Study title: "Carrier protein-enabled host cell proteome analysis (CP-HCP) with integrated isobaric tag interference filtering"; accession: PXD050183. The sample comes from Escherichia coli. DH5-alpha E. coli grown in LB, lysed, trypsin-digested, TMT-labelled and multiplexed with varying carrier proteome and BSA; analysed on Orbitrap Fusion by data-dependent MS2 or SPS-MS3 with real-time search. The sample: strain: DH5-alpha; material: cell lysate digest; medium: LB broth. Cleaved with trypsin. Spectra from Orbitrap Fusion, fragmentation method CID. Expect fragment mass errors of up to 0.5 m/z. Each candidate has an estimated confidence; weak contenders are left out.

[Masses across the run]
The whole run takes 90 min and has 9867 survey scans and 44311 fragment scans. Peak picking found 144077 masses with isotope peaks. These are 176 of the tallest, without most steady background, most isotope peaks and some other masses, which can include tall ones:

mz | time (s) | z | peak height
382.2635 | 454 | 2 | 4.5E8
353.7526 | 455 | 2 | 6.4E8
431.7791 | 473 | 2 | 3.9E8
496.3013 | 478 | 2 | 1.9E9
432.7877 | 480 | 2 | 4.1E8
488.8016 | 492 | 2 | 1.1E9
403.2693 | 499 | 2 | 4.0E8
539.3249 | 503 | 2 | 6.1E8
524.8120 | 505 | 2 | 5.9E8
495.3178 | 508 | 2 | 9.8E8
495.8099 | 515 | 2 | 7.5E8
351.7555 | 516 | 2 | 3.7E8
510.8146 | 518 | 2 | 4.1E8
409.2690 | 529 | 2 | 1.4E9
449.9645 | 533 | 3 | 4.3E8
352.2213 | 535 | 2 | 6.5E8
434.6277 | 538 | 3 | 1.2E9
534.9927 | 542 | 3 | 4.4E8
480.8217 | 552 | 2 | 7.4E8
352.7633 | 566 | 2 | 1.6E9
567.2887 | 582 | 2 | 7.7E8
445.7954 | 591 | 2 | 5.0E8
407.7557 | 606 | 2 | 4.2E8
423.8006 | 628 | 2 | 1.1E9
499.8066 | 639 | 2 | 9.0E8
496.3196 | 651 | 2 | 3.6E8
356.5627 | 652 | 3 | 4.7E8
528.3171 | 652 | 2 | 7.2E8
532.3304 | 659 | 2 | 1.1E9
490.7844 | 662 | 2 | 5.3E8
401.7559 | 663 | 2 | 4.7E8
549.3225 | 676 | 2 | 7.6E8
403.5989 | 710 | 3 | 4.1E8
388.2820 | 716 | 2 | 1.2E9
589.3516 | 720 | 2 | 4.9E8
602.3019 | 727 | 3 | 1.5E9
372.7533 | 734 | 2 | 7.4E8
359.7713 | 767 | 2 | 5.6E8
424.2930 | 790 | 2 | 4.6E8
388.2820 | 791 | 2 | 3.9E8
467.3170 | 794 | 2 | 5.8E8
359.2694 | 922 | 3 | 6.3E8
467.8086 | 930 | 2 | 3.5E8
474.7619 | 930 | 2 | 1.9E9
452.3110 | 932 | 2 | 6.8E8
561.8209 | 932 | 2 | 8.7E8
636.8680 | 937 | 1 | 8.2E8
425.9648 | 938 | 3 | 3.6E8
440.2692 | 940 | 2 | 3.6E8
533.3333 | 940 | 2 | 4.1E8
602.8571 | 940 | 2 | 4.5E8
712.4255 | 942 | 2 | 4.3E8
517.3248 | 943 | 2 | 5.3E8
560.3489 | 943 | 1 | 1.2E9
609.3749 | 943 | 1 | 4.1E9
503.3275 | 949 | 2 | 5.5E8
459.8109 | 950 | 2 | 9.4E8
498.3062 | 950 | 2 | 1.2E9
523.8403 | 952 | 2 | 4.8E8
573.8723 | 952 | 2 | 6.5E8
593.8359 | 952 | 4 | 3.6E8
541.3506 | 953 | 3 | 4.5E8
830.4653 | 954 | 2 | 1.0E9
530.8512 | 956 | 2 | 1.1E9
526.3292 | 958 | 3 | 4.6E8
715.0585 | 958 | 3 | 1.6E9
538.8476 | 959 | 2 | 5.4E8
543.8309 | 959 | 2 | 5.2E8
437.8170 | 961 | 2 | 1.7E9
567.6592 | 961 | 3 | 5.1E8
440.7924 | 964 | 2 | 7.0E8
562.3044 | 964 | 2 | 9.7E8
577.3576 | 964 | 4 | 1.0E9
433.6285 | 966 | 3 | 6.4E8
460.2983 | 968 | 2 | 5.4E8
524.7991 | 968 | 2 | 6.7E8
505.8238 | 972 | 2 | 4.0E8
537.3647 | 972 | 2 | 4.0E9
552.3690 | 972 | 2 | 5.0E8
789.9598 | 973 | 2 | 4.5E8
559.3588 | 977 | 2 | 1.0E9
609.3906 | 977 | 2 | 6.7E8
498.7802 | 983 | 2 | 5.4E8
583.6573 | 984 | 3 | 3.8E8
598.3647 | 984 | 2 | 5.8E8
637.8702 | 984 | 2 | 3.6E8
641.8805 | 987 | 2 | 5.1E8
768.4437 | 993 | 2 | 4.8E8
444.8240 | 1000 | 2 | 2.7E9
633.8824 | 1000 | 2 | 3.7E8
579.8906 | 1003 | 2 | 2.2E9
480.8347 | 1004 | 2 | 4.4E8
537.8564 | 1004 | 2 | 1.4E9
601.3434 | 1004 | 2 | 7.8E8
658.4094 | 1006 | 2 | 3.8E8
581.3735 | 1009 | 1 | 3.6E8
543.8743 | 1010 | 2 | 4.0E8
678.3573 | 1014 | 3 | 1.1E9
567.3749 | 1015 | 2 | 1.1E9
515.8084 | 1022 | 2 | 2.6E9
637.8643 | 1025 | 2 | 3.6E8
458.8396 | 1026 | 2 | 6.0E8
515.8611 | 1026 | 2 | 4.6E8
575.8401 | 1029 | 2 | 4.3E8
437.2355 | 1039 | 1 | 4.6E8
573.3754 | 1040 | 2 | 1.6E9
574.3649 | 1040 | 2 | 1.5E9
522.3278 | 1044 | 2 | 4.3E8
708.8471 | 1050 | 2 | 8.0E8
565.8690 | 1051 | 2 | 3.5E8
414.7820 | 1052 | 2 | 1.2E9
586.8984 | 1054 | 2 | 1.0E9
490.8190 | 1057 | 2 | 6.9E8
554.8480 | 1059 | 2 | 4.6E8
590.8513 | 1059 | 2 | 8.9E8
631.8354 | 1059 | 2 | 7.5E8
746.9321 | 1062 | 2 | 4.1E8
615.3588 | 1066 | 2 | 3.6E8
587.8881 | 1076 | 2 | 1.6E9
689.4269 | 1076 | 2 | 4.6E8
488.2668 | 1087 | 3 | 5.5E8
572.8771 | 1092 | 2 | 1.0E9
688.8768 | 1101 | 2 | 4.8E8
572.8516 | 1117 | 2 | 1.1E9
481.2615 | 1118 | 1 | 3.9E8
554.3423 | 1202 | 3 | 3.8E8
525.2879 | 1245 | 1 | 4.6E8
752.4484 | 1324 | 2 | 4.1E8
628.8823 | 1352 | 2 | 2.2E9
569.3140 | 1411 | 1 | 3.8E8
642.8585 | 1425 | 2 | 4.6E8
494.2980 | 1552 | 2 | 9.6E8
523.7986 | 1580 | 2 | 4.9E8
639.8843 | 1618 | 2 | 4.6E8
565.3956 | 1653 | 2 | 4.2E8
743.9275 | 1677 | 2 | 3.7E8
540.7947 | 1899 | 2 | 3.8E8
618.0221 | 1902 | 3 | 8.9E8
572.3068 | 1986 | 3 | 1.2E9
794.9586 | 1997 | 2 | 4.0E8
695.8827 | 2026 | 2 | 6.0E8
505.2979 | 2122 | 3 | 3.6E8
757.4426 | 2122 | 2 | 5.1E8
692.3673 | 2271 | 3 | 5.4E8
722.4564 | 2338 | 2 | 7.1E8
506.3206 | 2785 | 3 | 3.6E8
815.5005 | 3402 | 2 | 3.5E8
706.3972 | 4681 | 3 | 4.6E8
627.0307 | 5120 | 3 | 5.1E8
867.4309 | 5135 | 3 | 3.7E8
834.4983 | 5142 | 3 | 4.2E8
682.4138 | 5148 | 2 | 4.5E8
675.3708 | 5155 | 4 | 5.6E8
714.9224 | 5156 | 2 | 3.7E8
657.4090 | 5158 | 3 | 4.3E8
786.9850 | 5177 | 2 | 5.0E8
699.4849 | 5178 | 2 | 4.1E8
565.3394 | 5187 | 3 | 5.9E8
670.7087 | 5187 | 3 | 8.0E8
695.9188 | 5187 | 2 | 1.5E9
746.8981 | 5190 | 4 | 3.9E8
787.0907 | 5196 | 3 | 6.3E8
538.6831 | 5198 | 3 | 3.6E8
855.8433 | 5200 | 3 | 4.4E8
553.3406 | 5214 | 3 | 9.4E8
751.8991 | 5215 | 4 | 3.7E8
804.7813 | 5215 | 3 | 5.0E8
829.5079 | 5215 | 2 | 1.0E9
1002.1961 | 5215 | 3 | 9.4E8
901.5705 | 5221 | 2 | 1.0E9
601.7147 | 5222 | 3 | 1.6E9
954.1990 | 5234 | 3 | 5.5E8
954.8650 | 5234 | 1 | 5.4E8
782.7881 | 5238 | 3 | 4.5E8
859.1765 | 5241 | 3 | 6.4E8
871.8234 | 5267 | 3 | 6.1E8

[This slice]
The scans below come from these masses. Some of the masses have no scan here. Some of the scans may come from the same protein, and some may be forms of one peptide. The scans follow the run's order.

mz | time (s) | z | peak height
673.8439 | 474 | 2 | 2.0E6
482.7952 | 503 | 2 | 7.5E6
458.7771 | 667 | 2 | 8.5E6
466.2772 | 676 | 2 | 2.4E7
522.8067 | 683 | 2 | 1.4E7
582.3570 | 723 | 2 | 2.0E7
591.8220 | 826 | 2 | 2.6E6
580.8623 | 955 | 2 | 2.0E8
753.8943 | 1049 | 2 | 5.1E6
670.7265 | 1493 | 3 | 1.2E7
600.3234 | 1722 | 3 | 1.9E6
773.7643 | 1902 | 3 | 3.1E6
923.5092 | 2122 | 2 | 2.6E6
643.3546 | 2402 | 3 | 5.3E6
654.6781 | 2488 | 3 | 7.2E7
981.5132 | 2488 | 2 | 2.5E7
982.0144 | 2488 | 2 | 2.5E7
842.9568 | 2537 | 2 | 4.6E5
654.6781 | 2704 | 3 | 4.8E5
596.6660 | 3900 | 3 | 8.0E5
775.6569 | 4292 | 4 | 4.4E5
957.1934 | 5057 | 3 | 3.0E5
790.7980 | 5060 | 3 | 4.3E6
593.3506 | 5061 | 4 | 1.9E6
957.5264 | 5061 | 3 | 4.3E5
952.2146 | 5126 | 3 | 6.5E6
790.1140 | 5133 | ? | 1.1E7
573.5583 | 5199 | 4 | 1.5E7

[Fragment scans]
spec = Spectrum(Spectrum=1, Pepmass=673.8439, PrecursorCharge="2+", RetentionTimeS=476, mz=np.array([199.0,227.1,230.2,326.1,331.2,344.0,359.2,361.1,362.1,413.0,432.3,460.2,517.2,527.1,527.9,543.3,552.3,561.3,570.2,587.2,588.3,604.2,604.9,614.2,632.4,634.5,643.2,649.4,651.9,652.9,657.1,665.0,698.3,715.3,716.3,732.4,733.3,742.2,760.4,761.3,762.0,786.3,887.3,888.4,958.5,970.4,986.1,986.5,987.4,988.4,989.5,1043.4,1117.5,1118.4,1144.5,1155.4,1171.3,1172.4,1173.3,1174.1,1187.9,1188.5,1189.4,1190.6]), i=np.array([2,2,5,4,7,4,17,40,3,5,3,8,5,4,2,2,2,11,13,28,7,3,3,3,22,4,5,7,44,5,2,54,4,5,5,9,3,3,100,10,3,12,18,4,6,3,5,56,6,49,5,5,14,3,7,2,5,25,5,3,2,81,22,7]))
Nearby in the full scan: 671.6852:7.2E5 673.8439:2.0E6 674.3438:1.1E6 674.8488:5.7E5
Likeliest peptide: (+229.16)-ETTAQPEGER, very strong
Fragment assignments:
b5+: 760.4
b7+: 986.5
prec-H2O++: 665.0
y9+: 988.4
y3+: 361.1
y5+: 587.2
b9+: 1172.4
b4+: 632.4
y8+: 887.3
b1+: 359.2
y5-NH3+: 570.2
y7+: 786.3
b3+: 561.3
b5+ M+1: 761.3
a5+: 732.4
b2+: 460.2
a9+: 1144.5
y5+ M+1: 588.3
a1+: 331.2
b7+ M+1: 987.4
y6+: 715.3
b9+ M+1: 1173.3
y9+ M+1: 989.5
b8+: 1043.4
y3-NH3+: 344.0
y8+ M+1: 888.4
y6-NH3+: 698.3
b5-H2O+: 742.2
a4+: 604.2
a2+: 432.3
y9-H2O+: 970.4
b4-H2O+: 614.2
y3+ M+1: 362.1
b3-H2O+: 543.3
b9-NH3+: 1155.4

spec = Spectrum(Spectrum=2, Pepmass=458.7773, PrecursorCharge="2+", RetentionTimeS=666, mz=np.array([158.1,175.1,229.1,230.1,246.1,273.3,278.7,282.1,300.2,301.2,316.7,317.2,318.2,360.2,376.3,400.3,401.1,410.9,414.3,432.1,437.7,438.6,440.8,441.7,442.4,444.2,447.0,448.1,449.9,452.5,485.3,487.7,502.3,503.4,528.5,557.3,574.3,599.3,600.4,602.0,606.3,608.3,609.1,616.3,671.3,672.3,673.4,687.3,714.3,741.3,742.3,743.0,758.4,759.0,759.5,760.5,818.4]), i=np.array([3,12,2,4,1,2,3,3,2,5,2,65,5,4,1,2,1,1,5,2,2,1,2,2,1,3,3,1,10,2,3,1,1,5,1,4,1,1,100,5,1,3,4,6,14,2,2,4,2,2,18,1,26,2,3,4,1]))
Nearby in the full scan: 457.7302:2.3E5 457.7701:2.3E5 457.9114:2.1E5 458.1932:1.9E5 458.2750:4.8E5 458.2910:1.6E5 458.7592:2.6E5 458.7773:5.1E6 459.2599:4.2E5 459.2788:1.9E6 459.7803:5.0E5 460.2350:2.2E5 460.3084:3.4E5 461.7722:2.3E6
Likeliest peptide: (+229.16)-ALADAAR, very strong
Fragment assignments:
b4+: 600.4
y3+: 317.2
b6+: 742.3
b5+: 671.3
y1+: 175.1
prec-H2O++: 449.9
y6+: 616.3
b2+: 414.3
b1+: 301.2
y5+: 503.4
y1-NH3+: 158.1
b5+ M+1: 672.3

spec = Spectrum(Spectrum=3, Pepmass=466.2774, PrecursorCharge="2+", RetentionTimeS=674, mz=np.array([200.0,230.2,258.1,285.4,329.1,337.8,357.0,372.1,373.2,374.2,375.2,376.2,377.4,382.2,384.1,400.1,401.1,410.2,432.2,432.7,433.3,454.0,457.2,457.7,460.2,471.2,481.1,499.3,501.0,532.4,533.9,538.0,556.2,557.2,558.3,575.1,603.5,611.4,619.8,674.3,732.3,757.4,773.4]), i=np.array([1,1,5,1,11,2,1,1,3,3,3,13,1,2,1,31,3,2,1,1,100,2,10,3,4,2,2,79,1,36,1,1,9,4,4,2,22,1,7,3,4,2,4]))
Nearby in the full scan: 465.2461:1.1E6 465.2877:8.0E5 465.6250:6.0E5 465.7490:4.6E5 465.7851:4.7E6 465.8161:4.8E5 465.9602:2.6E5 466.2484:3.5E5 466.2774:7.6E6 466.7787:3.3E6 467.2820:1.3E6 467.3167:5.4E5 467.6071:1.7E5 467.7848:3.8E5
Likeliest peptide: DAAAAVGK(+229.16), very strong
Fragment assignments:
y2+: 433.3
b6+: 499.3
y3+: 532.4
b5+: 400.1
y4+: 603.5
y1+: 376.2
b4+: 329.1
prec-H2O++: 457.2
b7+: 556.2
b3+: 258.1
b7+ M+1: 557.2
y5+: 674.3
b5+ M+1: 401.1
y6++: 373.2
b6-H2O+: 481.1
b5-H2O+: 382.2
y5++: 337.8
y1+ M+1: 377.4

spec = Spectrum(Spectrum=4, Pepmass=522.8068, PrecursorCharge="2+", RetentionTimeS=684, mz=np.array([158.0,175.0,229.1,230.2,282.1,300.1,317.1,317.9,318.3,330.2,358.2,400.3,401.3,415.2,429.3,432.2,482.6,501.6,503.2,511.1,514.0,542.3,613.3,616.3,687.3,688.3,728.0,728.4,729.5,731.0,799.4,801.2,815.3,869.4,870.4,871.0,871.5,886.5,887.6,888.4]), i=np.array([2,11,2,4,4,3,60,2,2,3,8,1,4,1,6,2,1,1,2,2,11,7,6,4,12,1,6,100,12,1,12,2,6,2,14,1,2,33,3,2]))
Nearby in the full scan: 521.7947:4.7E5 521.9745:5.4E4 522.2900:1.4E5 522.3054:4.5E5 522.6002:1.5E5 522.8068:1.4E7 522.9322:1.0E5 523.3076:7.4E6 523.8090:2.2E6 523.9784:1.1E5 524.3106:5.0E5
Compared with scan 2, the neutral mass is about 128.06 Da heavier. Recurring here: that scan's y1+, y3+, y5+ and y6+. Moved by the same mass: that scan's b1+ to 429.3 (b2+ here), b2+ to 542.3 (b3+ here), b4+ to 728.4 (b5+ here), b5+ to 799.4 (b6+ here), b6+ to 870.4 (b7+ here).
Likeliest peptide: (+229.16)-QALADAAR, very strong
Fragment assignments:
b5+: 728.4
y3+: 317.1
b7+: 870.4
y7+: 687.3
b5+ M+1: 729.5
b6+: 799.4
prec-H2O++: 514.0
y1+: 175.0
b1+: 358.2
b3+: 542.3
b2+: 429.3
b4+: 613.3
y6+: 616.3
a2+: 401.3
y3-NH3+: 300.1
a1+: 330.2
y5+: 503.2
y1-NH3+: 158.0
y7+ M+1: 688.3

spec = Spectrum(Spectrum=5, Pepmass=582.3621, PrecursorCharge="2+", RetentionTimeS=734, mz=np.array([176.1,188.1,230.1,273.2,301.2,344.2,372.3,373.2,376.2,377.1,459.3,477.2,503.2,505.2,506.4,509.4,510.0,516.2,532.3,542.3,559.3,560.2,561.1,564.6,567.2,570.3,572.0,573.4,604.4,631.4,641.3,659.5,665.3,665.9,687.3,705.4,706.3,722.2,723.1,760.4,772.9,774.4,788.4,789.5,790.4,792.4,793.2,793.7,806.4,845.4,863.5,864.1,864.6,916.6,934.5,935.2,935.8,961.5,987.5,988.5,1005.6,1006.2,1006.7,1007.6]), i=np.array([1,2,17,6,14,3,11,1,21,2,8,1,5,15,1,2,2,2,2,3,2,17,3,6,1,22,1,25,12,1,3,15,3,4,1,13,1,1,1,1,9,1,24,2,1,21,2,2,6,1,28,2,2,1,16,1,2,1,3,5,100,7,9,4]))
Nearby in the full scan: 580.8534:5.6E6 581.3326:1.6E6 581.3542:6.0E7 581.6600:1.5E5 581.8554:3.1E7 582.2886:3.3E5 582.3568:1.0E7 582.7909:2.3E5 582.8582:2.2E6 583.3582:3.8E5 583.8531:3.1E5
Likeliest peptide: (+229.16)-AASTVEK(+229.16), very strong
Fragment assignments:
y6+: 863.5
prec-H2O++: 573.4
b6+: 788.4
y5+: 792.4
y1+: 376.2
b4+: 560.2
y2+: 505.2
b1+: 301.2
y4+: 705.4
y3+: 604.4
b2+: 372.3
b3+: 459.3
a1+: 273.2
a2+: 344.2
b4+ M+1: 561.1
b5-H2O+: 641.3
b4-H2O+: 542.3
y1+ M+1: 377.1
a4+: 532.3
b6+ M+1: 789.5
y4+ M+1: 706.3
y2+ M+1: 506.4
b2+ M+1: 373.2

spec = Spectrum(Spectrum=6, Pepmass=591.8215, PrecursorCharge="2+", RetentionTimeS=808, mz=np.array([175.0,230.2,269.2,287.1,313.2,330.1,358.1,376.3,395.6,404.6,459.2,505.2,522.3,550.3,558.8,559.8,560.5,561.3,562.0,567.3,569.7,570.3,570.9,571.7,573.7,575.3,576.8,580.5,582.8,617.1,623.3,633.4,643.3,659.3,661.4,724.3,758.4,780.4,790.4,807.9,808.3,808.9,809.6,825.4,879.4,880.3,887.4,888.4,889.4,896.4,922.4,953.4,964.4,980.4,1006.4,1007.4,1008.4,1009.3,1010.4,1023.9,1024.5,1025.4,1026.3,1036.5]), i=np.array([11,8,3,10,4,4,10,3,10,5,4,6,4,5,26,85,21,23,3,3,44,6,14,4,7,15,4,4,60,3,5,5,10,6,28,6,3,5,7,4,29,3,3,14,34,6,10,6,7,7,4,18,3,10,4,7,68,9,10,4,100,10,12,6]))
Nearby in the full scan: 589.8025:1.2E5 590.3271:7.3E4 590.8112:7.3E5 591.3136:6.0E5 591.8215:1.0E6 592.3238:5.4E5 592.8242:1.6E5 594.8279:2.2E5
Likeliest peptide: (+229.16)-GATTTFAER, very strong
Fragment assignments:
b8+: 1008.4
prec-H2O++: 582.8
b7+: 879.4
b6+: 808.3
b5+: 661.4
y7+: 825.4
y1+: 175.0
a8+: 980.4
b5-H2O+: 643.3
b2+ or y3-NH3+: 358.1
b1+: 287.1
b8+ M+1: 1009.3
y8+: 896.4
b6-H2O+: 790.4
b7+ M+1: 880.3
y6+: 724.3
y4-NH3+: 505.2
a6+: 780.4
y5+: 623.3
b3+: 459.2
y4+: 522.3
a2+: 330.1

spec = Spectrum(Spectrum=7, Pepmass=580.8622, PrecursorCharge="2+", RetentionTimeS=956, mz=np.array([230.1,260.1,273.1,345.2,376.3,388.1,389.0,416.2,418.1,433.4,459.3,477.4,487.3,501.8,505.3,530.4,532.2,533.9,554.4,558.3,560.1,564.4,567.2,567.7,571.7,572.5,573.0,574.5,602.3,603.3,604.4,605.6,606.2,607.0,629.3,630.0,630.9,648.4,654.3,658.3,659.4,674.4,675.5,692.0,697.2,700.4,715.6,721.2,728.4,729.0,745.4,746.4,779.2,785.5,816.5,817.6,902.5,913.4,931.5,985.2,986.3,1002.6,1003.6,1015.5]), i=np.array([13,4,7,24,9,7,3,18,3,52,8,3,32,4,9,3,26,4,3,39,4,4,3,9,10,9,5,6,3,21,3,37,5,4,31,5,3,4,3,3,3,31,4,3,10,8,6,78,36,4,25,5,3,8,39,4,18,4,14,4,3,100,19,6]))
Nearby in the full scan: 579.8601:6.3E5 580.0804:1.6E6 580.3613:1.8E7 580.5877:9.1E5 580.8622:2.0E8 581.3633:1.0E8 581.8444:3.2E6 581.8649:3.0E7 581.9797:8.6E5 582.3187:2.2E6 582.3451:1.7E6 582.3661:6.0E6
Against scan 3, the neutral mass is about 229.17 Da heavier. Recurring here: that scan's y1+, y2+, y3+, y4+ and y5+. Moved by the same mass: that scan's b3+ to 487.3, b4+ to 558.3, b5+ to 629.3, b6+ to 728.4, b7+ to 785.5.
Likeliest peptide: (+229.16)-DAAAAVGK(+229.16), very strong
Fragment assignments:
y2+: 433.4
b4+: 558.3
y7+: 816.5
b6+: 728.4
b3+: 487.3
b5+: 629.3
y5+: 674.4
y3+: 532.2
y6+: 745.4
b1+: 345.2
y4+: 603.3
b2+: 416.2
prec-H2O++: 571.7
y1+: 376.3
a3+: 459.3
b7+: 785.5
a6+: 700.4
a2+: 388.1
y6+ M+1: 746.4
y5+ M+1: 675.5
y7+ M+1: 817.6
y4+ M+1: 604.4

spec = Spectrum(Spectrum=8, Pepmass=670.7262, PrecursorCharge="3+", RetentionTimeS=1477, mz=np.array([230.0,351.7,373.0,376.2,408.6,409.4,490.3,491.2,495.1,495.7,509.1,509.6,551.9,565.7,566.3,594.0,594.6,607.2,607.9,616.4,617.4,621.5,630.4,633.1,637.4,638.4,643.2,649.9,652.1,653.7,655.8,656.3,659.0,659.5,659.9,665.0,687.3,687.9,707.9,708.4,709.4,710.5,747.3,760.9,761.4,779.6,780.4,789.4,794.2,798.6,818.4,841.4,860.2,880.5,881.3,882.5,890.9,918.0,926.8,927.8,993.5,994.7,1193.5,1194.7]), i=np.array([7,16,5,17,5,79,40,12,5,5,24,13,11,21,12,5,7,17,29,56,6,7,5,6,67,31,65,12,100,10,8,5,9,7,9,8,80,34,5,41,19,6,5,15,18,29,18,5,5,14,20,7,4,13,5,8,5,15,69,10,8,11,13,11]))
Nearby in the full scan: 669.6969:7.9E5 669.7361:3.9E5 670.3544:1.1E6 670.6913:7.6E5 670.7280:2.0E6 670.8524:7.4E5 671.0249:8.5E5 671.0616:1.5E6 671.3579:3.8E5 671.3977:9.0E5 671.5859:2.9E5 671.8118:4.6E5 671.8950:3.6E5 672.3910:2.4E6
Likeliest peptide: (+229.16)-K(+229.16)DDAELTAAFNK(+229.16), very strong
Fragment assignments:
b8++: 652.1
b9++: 687.3
b3++: 409.4
y3+: 637.4
b7++: 616.4
y4+: 708.4
y2+: 490.3
y3+ M+1: 638.4
y5+: 779.6
b6++: 565.7
b11++: 818.4
y4+ M+1: 709.4
y5+ M+1: 780.4
y1+: 376.2
b2++: 351.7
b10++: 760.9
y6+: 880.5
y9+: 1193.5
y2+ M+1: 491.2
y9+ M+1: 1194.7
y7+: 993.5
prec-H2O+++: 665.0
y6+ M+1: 881.3
a3+: 789.4

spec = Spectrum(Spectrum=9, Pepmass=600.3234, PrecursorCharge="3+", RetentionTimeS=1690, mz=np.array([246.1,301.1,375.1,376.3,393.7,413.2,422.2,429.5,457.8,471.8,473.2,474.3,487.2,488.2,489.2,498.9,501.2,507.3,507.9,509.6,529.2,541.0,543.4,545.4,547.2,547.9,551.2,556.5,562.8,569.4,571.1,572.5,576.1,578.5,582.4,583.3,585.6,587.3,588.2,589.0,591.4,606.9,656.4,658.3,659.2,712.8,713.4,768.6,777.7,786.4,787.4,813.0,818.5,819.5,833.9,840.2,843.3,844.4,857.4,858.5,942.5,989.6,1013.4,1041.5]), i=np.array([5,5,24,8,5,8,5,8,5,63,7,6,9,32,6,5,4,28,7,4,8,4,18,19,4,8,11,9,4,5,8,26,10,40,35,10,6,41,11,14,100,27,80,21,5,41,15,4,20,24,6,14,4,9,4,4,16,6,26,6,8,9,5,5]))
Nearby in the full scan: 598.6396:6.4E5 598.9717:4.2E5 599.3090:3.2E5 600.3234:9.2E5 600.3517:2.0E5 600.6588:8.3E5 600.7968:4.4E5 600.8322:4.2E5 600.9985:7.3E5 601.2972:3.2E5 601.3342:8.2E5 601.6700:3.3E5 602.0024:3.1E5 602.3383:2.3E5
Likeliest peptide: (+229.16)-DEAPSNVAQAVIEAR, very strong
Fragment assignments:
b11++: 656.4
b7++: 471.8
b12++: 712.8
y5+: 587.3
y4+: 488.2
b8++: 507.3
b10++: 606.9
y8+: 857.4
y7+: 786.4
y3+: 375.1
y6+: 658.3
b13++: 777.7
b6+: 843.3
b14++: 813.0
y5+ M+1: 588.2
b9++: 571.1
b7+: 942.5
y7+ M+1: 787.4
b6+ M+1: 844.4
y4+ M+1: 489.2
y8+ M+1: 858.5
y2+: 246.1
y7++: 393.7
y6+ M+1: 659.2
b8+: 1013.4

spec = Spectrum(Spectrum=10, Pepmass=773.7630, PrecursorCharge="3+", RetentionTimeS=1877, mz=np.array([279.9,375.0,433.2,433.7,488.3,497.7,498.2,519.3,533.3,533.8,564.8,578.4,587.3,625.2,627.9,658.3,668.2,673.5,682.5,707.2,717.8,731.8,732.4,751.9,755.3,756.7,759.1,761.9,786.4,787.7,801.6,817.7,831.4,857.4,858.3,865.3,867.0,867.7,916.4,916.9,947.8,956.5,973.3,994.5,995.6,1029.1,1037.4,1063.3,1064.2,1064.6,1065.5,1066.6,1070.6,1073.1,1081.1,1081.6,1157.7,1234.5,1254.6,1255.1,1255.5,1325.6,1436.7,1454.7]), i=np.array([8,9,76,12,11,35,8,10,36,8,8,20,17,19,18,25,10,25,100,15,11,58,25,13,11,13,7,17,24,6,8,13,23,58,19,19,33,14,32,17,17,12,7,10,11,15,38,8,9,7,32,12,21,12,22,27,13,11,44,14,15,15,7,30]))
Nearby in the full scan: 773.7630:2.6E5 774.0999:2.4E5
Compared with scan 9, the neutral mass is about 520.32 Da heavier. Shared peaks include that scan's y3+, y4+, y5+, y6+, y7+ and y8+. Moved by the same mass, divided by the ion's charge: scan 9's b7++ to 731.8 (b9++ here), b9++ to 831.4 (b11++ here), b11++ to 916.4 (b13++ here), b12++ to 973.3 (b14++ here), b13++ to 1037.4 (b15++ here).
Likeliest peptide: (+229.16)-K(+229.16)YDEAPSNVAQAVIEAR, very strong
Fragment assignments:
b8++: 682.5
b3++: 433.2
b9++: 731.8
y8+: 857.4
y12+: 1254.6
b15++: 1037.4
b5++: 533.3
b4++: 497.7
y16++ or b12++: 867.0
b13++: 916.4
b5+: 1065.5
y14+: 1454.7
b8-H2O++: 673.5
y6+: 658.3
y7+: 786.4
b11++: 831.4
y10+: 1070.6
y8+ M+1: 858.3
b3+: 865.3
b7++: 625.2
y12++: 627.9
y5+: 587.3
y13+: 1325.6
b5+ M+1: 1066.6
b16++: 1073.1
y9+: 956.5
y4+: 488.3
b4+: 994.5
b16-H2O++: 1064.2
y3+: 375.0
b14++: 973.3
y14-H2O+: 1436.7

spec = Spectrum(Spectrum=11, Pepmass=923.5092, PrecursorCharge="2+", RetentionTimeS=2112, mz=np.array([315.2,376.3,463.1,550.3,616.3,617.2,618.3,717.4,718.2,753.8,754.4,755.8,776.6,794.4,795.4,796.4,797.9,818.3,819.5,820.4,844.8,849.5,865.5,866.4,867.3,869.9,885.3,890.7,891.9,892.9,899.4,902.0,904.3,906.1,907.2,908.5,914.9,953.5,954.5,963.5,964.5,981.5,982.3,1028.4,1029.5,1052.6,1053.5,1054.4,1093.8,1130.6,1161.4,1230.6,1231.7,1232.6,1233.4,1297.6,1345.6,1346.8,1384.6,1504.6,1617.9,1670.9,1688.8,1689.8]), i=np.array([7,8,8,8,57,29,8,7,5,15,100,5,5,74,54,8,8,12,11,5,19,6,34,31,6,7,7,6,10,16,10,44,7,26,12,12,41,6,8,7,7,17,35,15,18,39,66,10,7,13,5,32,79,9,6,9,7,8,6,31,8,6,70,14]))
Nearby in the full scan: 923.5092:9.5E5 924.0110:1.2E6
Likeliest peptide: (+229.16)-IGTDTTYAPFSSK(+229.16), very strong
Fragment assignments:
y5+: 794.4
b4+: 616.3
prec-H2O++: 914.9
b8+: 1052.6
y6+: 865.5
y9+: 1230.6
b4+ M+1: 617.2
b7+: 981.5
y7+: 1028.4
b6+: 818.3
y2+: 463.1
y1+: 376.3
y3+: 550.3
b7-NH3+: 964.5
y10+: 1345.6
b5+: 717.4
a1+: 315.2
b7-H2O+: 963.5
a7+: 953.5

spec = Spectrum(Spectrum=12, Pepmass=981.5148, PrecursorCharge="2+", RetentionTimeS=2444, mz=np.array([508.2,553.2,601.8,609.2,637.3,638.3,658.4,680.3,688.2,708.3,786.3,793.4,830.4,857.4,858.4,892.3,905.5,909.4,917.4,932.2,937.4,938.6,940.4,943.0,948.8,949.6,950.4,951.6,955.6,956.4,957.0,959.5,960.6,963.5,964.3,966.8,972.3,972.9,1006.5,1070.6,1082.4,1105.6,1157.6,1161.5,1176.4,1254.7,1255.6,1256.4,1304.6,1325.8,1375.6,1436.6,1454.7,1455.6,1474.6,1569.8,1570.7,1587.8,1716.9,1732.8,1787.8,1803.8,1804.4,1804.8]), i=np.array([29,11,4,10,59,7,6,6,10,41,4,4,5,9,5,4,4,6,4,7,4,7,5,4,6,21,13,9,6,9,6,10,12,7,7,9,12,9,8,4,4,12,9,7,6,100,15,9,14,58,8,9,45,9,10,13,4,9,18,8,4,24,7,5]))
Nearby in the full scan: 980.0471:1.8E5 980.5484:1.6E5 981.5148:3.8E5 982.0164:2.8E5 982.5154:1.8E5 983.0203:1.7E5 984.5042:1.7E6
Against scan 9, this peptide measures about 163.07 Da heavier. The peaks in common include scan 9's y6+, y7+ and y8+. Moved by the same mass: that scan's b6+ to 1006.5 (b7+ here), b7+ to 1105.6 (b8+ here), b8+ to 1176.4 (b9+ here).
Likeliest peptide: (+229.16)-YDEAPSNVAQAVIEAR, very strong
Fragment assignments:
y12+: 1254.7
b3+: 637.3
y13+: 1325.8
y14+: 1454.7
b4+: 708.3
b2+: 508.2
b14+: 1716.9
y12+ M+1: 1255.6
b10+: 1304.6
y15+: 1569.8
prec-H2O++: 972.3
b8+: 1105.6
a3+: 609.2
b12+: 1474.6
y11+: 1157.6
b13+: 1587.8
y8+: 857.4
y9+: 956.4
y14+ M+1: 1455.6
b11+: 1375.6
b7+: 1006.5
y9-H2O+: 938.6
b3+ M+1: 638.3
y6+: 658.4
b9+: 1176.4
a4+: 680.3
y8+ M+1: 858.4
b15+: 1787.8
y10+: 1070.6
b6+: 892.3
y7+: 786.3

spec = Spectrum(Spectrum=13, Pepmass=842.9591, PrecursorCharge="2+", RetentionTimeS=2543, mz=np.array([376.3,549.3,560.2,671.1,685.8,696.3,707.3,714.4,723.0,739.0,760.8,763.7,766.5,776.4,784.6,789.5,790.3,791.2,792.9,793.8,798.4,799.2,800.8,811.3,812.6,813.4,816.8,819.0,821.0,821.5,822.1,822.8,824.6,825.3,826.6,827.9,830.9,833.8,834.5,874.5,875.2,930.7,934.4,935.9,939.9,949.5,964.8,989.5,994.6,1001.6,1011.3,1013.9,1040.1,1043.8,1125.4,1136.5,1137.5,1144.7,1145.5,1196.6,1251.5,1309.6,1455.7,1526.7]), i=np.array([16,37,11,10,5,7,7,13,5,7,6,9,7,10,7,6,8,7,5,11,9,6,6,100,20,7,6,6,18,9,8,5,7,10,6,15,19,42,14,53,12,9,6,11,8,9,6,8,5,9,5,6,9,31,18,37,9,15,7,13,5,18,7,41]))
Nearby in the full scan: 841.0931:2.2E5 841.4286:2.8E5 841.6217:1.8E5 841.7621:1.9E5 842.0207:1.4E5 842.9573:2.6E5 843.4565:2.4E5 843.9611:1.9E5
Likeliest peptide: (+229.16)-GFDFDGQEALK(+229.16), very strong
Fragment assignments:
b5+: 811.3
y6+: 874.5
prec-H2O++: 833.8
b3+: 549.3
y8+: 1136.5
b8+: 1125.4
b10+: 1309.6
y1+: 376.3
b9+: 1196.6
y8+ M+1: 1137.5
y7+: 989.5
b4+: 696.3
y9+: 1251.5

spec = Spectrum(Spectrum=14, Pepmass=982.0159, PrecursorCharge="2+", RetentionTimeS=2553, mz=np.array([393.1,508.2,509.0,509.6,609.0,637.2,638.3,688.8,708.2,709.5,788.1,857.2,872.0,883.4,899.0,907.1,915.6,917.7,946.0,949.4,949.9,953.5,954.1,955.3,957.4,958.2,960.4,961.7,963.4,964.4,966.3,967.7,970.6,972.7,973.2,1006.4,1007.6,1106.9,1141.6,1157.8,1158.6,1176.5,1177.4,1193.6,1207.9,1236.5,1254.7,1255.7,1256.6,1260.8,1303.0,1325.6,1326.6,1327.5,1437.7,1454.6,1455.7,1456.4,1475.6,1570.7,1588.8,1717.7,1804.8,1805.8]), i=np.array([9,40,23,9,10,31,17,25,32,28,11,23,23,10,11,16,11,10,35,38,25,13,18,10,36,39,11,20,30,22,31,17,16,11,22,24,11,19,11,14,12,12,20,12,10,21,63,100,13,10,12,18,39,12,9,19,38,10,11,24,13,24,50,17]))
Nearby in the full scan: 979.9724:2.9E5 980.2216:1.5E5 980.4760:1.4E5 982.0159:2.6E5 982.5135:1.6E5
Compared with scan 12, the neutral mass is about 1.00 Da heavier. The peaks in common include scan 12's b2+, b3+ and b4+.
Likeliest peptide: (+229.16)-YDEAPSN(+0.98)VAQAVIEAR, weak / (+229.16)-YDEAPSNVAQ(+0.98)AVIEAR, very weak
Positional isomers that this scan does not fully resolve.
Fragment assignments (first sequence):
y12+: 1255.7
b2+: 508.2
y13+: 1326.6
y14+: 1455.7
b4+: 708.2
b3+: 637.2
b14+: 1717.7
y15+: 1570.7
b9+: 1177.4
b3+ M+1: 638.3
y12+ M+1: 1256.6
b13+: 1588.8
y13+ M+1: 1327.5
b12+: 1475.6
prec-H2O++: 972.7
b1+: 393.1

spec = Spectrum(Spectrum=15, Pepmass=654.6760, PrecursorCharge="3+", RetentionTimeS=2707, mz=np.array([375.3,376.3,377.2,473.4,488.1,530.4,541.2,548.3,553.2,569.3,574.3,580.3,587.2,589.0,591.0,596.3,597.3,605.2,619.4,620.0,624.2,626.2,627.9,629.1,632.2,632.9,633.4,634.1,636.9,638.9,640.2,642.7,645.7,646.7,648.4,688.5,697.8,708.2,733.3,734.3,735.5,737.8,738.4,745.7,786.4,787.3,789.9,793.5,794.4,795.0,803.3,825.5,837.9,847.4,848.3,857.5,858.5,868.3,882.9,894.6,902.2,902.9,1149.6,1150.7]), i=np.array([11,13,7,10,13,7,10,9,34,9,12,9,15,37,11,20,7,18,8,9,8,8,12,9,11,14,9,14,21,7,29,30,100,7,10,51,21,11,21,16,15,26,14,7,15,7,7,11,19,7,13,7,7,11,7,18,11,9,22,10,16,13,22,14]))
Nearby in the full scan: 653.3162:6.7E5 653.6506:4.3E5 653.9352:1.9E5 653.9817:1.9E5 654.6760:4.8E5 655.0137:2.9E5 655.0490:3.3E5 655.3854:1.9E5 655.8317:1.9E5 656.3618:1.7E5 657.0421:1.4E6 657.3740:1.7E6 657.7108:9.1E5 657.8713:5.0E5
Same neutral mass as scan 12, in a different charge state, but 4 min later. The peaks in common include scan 12's b4+, y7+ and y8+.
Likeliest peptide: (+229.16)-YDEAPSNVAQAVIEAR, strong
Fragment assignments:
b11++: 688.5
b9++: 589.0
b8++: 553.2
y6-H2O+: 640.2
b12++: 737.8
b13++: 794.4
y8+: 857.5
y5+: 587.2
y7+: 786.4
y4+: 488.1
y12++: 627.9
y3+: 375.3
y8+ M+1: 858.5
b4+: 708.2
b15++: 894.6
y5-H2O+: 569.3

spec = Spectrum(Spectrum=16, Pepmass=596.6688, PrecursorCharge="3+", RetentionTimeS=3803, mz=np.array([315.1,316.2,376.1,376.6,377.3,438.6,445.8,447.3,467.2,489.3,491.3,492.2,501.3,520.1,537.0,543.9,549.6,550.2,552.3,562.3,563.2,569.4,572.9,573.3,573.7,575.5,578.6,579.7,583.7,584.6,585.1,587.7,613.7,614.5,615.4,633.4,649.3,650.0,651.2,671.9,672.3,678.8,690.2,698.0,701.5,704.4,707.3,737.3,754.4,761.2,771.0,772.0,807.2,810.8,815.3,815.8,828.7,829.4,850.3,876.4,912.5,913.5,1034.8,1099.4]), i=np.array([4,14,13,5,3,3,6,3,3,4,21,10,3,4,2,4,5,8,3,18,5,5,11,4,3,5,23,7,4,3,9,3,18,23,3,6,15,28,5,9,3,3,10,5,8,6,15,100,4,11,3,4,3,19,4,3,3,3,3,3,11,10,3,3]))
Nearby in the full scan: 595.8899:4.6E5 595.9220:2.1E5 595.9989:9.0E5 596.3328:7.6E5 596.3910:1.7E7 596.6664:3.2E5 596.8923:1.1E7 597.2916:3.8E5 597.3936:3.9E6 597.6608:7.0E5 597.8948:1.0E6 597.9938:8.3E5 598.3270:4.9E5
Likeliest peptide: (+229.16)-YTYLAAWGAADK(+229.16), strong
Fragment assignments:
b8++: 578.6
y2+: 491.3
b9++: 613.7
y3+: 562.3
b10++: 649.3
b11++: 707.3
y1+: 376.1
b6+: 912.5
y5+: 690.2
y4+: 633.4
y3+ M+1: 563.2
y5-H2O+: 672.3
y6+: 876.4

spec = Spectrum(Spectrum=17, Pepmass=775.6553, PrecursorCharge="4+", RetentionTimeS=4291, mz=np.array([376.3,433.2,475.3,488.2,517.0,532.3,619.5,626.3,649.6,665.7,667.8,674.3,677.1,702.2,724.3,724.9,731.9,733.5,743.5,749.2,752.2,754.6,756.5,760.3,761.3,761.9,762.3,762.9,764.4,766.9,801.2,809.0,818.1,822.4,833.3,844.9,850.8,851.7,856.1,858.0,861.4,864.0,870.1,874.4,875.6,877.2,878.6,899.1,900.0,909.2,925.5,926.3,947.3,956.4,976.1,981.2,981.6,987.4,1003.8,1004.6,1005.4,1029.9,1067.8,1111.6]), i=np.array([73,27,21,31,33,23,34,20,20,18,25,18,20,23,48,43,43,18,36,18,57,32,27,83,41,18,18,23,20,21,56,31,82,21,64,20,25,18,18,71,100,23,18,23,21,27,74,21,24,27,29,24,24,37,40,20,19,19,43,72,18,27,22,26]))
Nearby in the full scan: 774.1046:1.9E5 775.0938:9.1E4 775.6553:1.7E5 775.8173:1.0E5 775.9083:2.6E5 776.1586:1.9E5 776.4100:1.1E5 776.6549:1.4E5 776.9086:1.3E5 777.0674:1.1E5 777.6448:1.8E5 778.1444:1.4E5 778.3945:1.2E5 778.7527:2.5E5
Likeliest peptide: (+229.16)-QFSGTQPLYTLDGDGTLTNNQSGVK(+229.16), very strong
Fragment assignments:
y6+: 861.4
y13++: 760.3
y14++: 818.1
b6+: 878.6
y1+: 376.3
b17-H2O++: 1003.8
y12++: 731.9
b16++: 956.4
y4+: 619.5
b14++: 877.2
y3+: 532.3
y15++: 874.4
y2+: 475.3

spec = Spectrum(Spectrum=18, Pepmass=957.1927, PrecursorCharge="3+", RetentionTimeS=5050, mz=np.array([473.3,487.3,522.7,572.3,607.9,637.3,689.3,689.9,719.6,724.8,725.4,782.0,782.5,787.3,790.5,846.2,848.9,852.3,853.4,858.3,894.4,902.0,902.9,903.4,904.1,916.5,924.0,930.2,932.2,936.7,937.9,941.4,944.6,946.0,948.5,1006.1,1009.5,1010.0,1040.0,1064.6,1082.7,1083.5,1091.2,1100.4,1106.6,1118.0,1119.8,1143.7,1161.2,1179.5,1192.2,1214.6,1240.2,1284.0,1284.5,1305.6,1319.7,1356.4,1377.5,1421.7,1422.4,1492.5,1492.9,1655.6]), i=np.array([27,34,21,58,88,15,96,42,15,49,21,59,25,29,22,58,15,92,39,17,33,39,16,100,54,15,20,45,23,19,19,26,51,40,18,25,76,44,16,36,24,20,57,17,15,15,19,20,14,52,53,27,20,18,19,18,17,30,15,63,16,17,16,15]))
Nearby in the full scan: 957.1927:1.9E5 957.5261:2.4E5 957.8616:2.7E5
Likeliest peptide: (+229.16)-SK(+229.16)GVDVVAYANQDLVYSDLAAGR, very strong
Fragment assignments:
b13++: 903.4
y7+: 689.3
y8+: 852.3
b8++: 607.9
b15++: 1009.5
y13+: 1421.7
b11++: 782.0
b7++: 572.3
b12++: 846.2
b16++: 1091.2
b18++: 1192.2
y11+: 1179.5
b10++: 724.8
b9++: 689.9
y8+ M+1: 853.4
y10+: 1064.6
y5+: 487.3
b8+: 1214.6
b5++: 473.3
b7+: 1143.7
b20++: 1284.5
b21++: 1319.7

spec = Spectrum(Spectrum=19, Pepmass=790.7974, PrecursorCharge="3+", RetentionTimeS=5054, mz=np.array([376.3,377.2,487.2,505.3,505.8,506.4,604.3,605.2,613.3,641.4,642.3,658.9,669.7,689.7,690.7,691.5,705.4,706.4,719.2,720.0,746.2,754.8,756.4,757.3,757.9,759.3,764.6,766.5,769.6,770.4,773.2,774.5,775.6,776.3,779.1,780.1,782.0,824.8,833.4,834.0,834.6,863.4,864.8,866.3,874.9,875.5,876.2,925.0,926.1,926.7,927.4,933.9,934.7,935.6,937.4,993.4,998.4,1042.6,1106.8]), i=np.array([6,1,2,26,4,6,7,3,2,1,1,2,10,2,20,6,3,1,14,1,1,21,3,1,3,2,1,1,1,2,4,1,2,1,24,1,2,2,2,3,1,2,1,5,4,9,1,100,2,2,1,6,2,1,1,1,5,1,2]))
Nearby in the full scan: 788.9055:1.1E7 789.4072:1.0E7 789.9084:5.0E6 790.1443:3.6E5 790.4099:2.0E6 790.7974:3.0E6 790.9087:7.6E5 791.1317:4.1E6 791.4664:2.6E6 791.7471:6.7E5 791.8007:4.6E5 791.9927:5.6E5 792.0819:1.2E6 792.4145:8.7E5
Relative to scan 5, the neutral mass is about 1206.66 Da heavier. Shared peaks include scan 5's y1+, y2+, y3+, y4+ and y6+.
Likeliest peptide: (+229.16)-QVIAPNGSEVLVAASTVEK(+229.16), strong
Fragment assignments:
b17-H2O++: 925.0
y2+: 505.3
b13++: 754.8
b12++: 719.2
b11++: 669.7
y3+: 604.3
y1+: 376.3
y4+: 705.4
y3+ M+1: 605.2
b15++: 833.4
y6+: 863.4
y1+ M+1: 377.2
y4+ M+1: 706.4

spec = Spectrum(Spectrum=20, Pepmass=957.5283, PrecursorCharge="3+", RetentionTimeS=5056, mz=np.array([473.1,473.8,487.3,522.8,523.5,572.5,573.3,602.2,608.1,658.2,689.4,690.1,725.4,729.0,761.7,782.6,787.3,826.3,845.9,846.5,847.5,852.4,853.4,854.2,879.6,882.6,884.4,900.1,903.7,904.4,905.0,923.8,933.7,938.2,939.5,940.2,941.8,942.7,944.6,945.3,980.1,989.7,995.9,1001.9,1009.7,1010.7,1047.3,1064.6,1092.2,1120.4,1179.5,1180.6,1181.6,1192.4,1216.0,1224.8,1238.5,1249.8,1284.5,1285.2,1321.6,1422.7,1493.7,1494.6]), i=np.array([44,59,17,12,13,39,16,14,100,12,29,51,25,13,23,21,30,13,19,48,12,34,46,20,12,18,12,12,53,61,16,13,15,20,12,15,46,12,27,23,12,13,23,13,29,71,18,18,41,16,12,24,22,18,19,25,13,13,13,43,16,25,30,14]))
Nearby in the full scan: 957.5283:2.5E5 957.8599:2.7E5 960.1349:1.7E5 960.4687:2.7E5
Against scan 18, the neutral mass is about 1.01 Da heavier. Recurring here: that scan's b7++, b8++, b12++, y5+, y7+, y8+, y10+ and y11+.
Likeliest peptide: (+229.16)-SK(+229.16)GVDVVAYAN(+0.98)QDLVYSDLAAGR, moderate / (+229.16)-SK(+229.16)GVDVVAYANQDLVYSDLAAGR as its M+1 isotope, very weak / (+229.16)-SK(+229.16)GVDVVAYANQ(+0.98)DLVYSDLAAGR, very weak
The 1 Da shift has two readings: isotope or deamidation.
Fragment assignments (first sequence):
b8++: 608.1
b13++: 904.4
b12++: 846.5
b5++: 473.1
b7++: 572.5
y8+: 852.4
y14+: 1493.7
y7+: 689.4
y13+: 1422.7
b11++: 782.6
y10+: 1064.6
y5+: 487.3
y6+: 602.2
y14+ M+1: 1494.6
y11+: 1179.5
b6++: 522.8

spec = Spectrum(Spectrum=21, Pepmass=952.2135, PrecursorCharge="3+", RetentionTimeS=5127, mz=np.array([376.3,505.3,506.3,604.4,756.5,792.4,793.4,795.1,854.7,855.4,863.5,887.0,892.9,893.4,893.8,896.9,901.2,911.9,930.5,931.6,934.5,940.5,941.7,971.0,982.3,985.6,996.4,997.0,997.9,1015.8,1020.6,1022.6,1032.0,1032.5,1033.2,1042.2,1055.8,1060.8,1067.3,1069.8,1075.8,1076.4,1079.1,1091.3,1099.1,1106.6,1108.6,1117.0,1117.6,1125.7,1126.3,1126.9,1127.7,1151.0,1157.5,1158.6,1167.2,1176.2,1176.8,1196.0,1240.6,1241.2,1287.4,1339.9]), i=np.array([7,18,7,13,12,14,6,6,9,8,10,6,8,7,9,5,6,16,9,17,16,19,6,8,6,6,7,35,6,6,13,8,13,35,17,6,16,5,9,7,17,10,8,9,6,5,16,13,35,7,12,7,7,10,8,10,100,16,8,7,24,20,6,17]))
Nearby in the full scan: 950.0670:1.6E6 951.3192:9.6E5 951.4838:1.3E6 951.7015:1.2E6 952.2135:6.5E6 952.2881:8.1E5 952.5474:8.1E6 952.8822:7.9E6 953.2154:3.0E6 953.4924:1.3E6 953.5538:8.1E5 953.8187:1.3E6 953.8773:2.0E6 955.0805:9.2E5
Against scan 19, this peptide measures about 484.25 Da heavier. The peaks in common include that scan's y1+, y2+, y3+ and y6+. Shifted by that mass, divided by the ion's charge: that scan's b11++ to 911.9 (b15++ here), b13++ to 997.0 (b17++ here), b15++ to 1075.8 (b19++ here).
Likeliest peptide: (+229.16)-HIYAQVIAPNGSEVLVAASTVEK(+229.16), very strong
Fragment assignments:
b20-H2O++ or b20-NH3++: 1117.6
b17++: 997.0
b18++: 1032.5
b22++: 1240.6
y2+: 505.3
b19++: 1075.8
y7+: 934.5
b15++: 911.9
b8-NH3+: 1108.6
y5+: 792.4
y3+: 604.4
b20++: 1126.3
y6+: 863.5
b14++: 855.4
y1+: 376.3
b8+: 1125.7
y2+ M+1: 506.3
y5+ M+1: 793.4
y16++: 901.2
y20++: 1106.6

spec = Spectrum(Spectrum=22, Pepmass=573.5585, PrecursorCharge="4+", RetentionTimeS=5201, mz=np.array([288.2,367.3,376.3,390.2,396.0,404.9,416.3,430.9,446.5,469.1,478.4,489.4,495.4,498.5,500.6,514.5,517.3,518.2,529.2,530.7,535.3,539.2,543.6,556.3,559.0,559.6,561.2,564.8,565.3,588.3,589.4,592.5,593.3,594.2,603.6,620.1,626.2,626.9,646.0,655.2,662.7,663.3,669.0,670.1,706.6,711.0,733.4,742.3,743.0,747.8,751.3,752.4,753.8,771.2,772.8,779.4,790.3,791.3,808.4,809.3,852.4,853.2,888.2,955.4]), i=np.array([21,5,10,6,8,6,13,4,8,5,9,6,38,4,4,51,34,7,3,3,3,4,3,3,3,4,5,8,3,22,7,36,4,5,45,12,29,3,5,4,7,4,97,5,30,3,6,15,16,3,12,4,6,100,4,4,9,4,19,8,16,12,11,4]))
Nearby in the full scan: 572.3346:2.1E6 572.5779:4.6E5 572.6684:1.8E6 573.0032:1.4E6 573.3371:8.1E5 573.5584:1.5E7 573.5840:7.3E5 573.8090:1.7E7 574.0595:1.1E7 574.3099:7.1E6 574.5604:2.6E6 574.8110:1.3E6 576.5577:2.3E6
Likeliest peptide: (+229.16)-IHAEVPLSEMFGYATQLR, very strong
Fragment assignments:
b12++: 771.2
b10++: 669.0
b9++: 603.6
b7++: 495.4
y4+: 517.3
y5+: 588.3
y2+: 288.2
y7+: 808.4
b13++: 852.4
b11++: 742.3
y3+: 416.3
y6+: 751.3
b14++: 888.2
y6++: 376.3
y7-H2O+: 790.3
y8++: 478.4
y7+ M+1: 809.3
y5+ M+1: 589.4
y4+ M+1: 518.2
b5++: 390.2
y8+: 955.4
y6+ M+1: 752.4
y7-H2O+ M+1: 791.3
b5+: 779.4

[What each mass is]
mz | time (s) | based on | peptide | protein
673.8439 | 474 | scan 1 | (+229.16)-ETTAQPEGER | malF
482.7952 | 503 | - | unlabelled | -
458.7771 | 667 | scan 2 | (+229.16)-ALADAAR | rplR
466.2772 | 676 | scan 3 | DAAAAVGK(+229.16) | rplR
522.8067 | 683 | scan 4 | (+229.16)-QALADAAR | rplR
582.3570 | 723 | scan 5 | (+229.16)-AASTVEK(+229.16) | rplR
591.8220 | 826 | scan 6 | (+229.16)-GATTTFAER | cysP
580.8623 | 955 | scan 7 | (+229.16)-DAAAAVGK(+229.16) | rplR
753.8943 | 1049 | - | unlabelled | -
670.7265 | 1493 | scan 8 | (+229.16)-K(+229.16)DDAELTAAFNK(+229.16) | argT
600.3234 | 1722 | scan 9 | (+229.16)-DEAPSNVAQAVIEAR | fusA
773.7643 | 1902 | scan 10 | (+229.16)-K(+229.16)YDEAPSNVAQAVIEAR | fusA
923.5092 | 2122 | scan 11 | (+229.16)-IGTDTTYAPFSSK(+229.16) | argT
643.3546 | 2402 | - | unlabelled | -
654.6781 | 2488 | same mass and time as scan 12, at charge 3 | (+229.16)-YDEAPSNVAQAVIEAR | fusA
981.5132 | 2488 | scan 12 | (+229.16)-YDEAPSNVAQAVIEAR | fusA
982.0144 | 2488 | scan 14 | (+229.16)-YDEAPSN(+0.98)VAQAVIEAR (uncertain) | fusA, if the peptide is right
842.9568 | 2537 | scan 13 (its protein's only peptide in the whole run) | (+229.16)-GFDFDGQEALK(+229.16) | moeB (rests on one peptide)
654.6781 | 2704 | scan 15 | (+229.16)-YDEAPSNVAQAVIEAR | fusA
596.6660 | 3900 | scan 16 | (+229.16)-YTYLAAWGAADK(+229.16) | cysP
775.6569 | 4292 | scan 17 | (+229.16)-QFSGTQPLYTLDGDGTLTNNQSGVK(+229.16) | malF
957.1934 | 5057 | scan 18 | (+229.16)-SK(+229.16)GVDVVAYANQDLVYSDLAAGR | argT
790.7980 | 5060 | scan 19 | (+229.16)-QVIAPNGSEVLVAASTVEK(+229.16) | rplR
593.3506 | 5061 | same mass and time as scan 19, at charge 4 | (+229.16)-QVIAPNGSEVLVAASTVEK(+229.16) | rplR
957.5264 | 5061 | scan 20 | (+229.16)-SK(+229.16)GVDVVAYAN(+0.98)QDLVYSDLAAGR (uncertain) | argT
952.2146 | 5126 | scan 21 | (+229.16)-HIYAQVIAPNGSEVLVAASTVEK(+229.16) | rplR
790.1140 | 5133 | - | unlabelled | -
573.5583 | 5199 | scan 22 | (+229.16)-IHAEVPLSEMFGYATQLR | fusA

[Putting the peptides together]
- Scans 1 and 17: 2 peptides of Maltose/maltodextrin transport system permease protein MalF (malF, Q7A937). These scans cover residues 161-170 and 203-227 of its 514 residues.
- Scans 2, 3, 4, 5, 7, 19 and 21: 6 peptides of Large ribosomal subunit protein uL18 (rplR, P0C020). These scans cover residues 34-56, 69-76 and 104-111 of its 117 residues.
- Scans 6 and 16: 2 peptides of Thiosulfate-binding protein (cysP, P16700). These scans cover residues 160-171 and 200-208 of its 338 residues.
- Scans 8, 11, 18 and 20: 3 peptides of Lysine/arginine/ornithine-binding periplasmic protein (argT, P09551). These scans cover residues 30-42, 154-176 and 223-234 of its 260 residues.
- Scans 9, 10, 12, 15 and 22: 4 peptides of Elongation factor G (fusA, P0A6N0). These scans cover residues 654-671 and 686-702 of its 704 residues. Scan 14 may belong here too.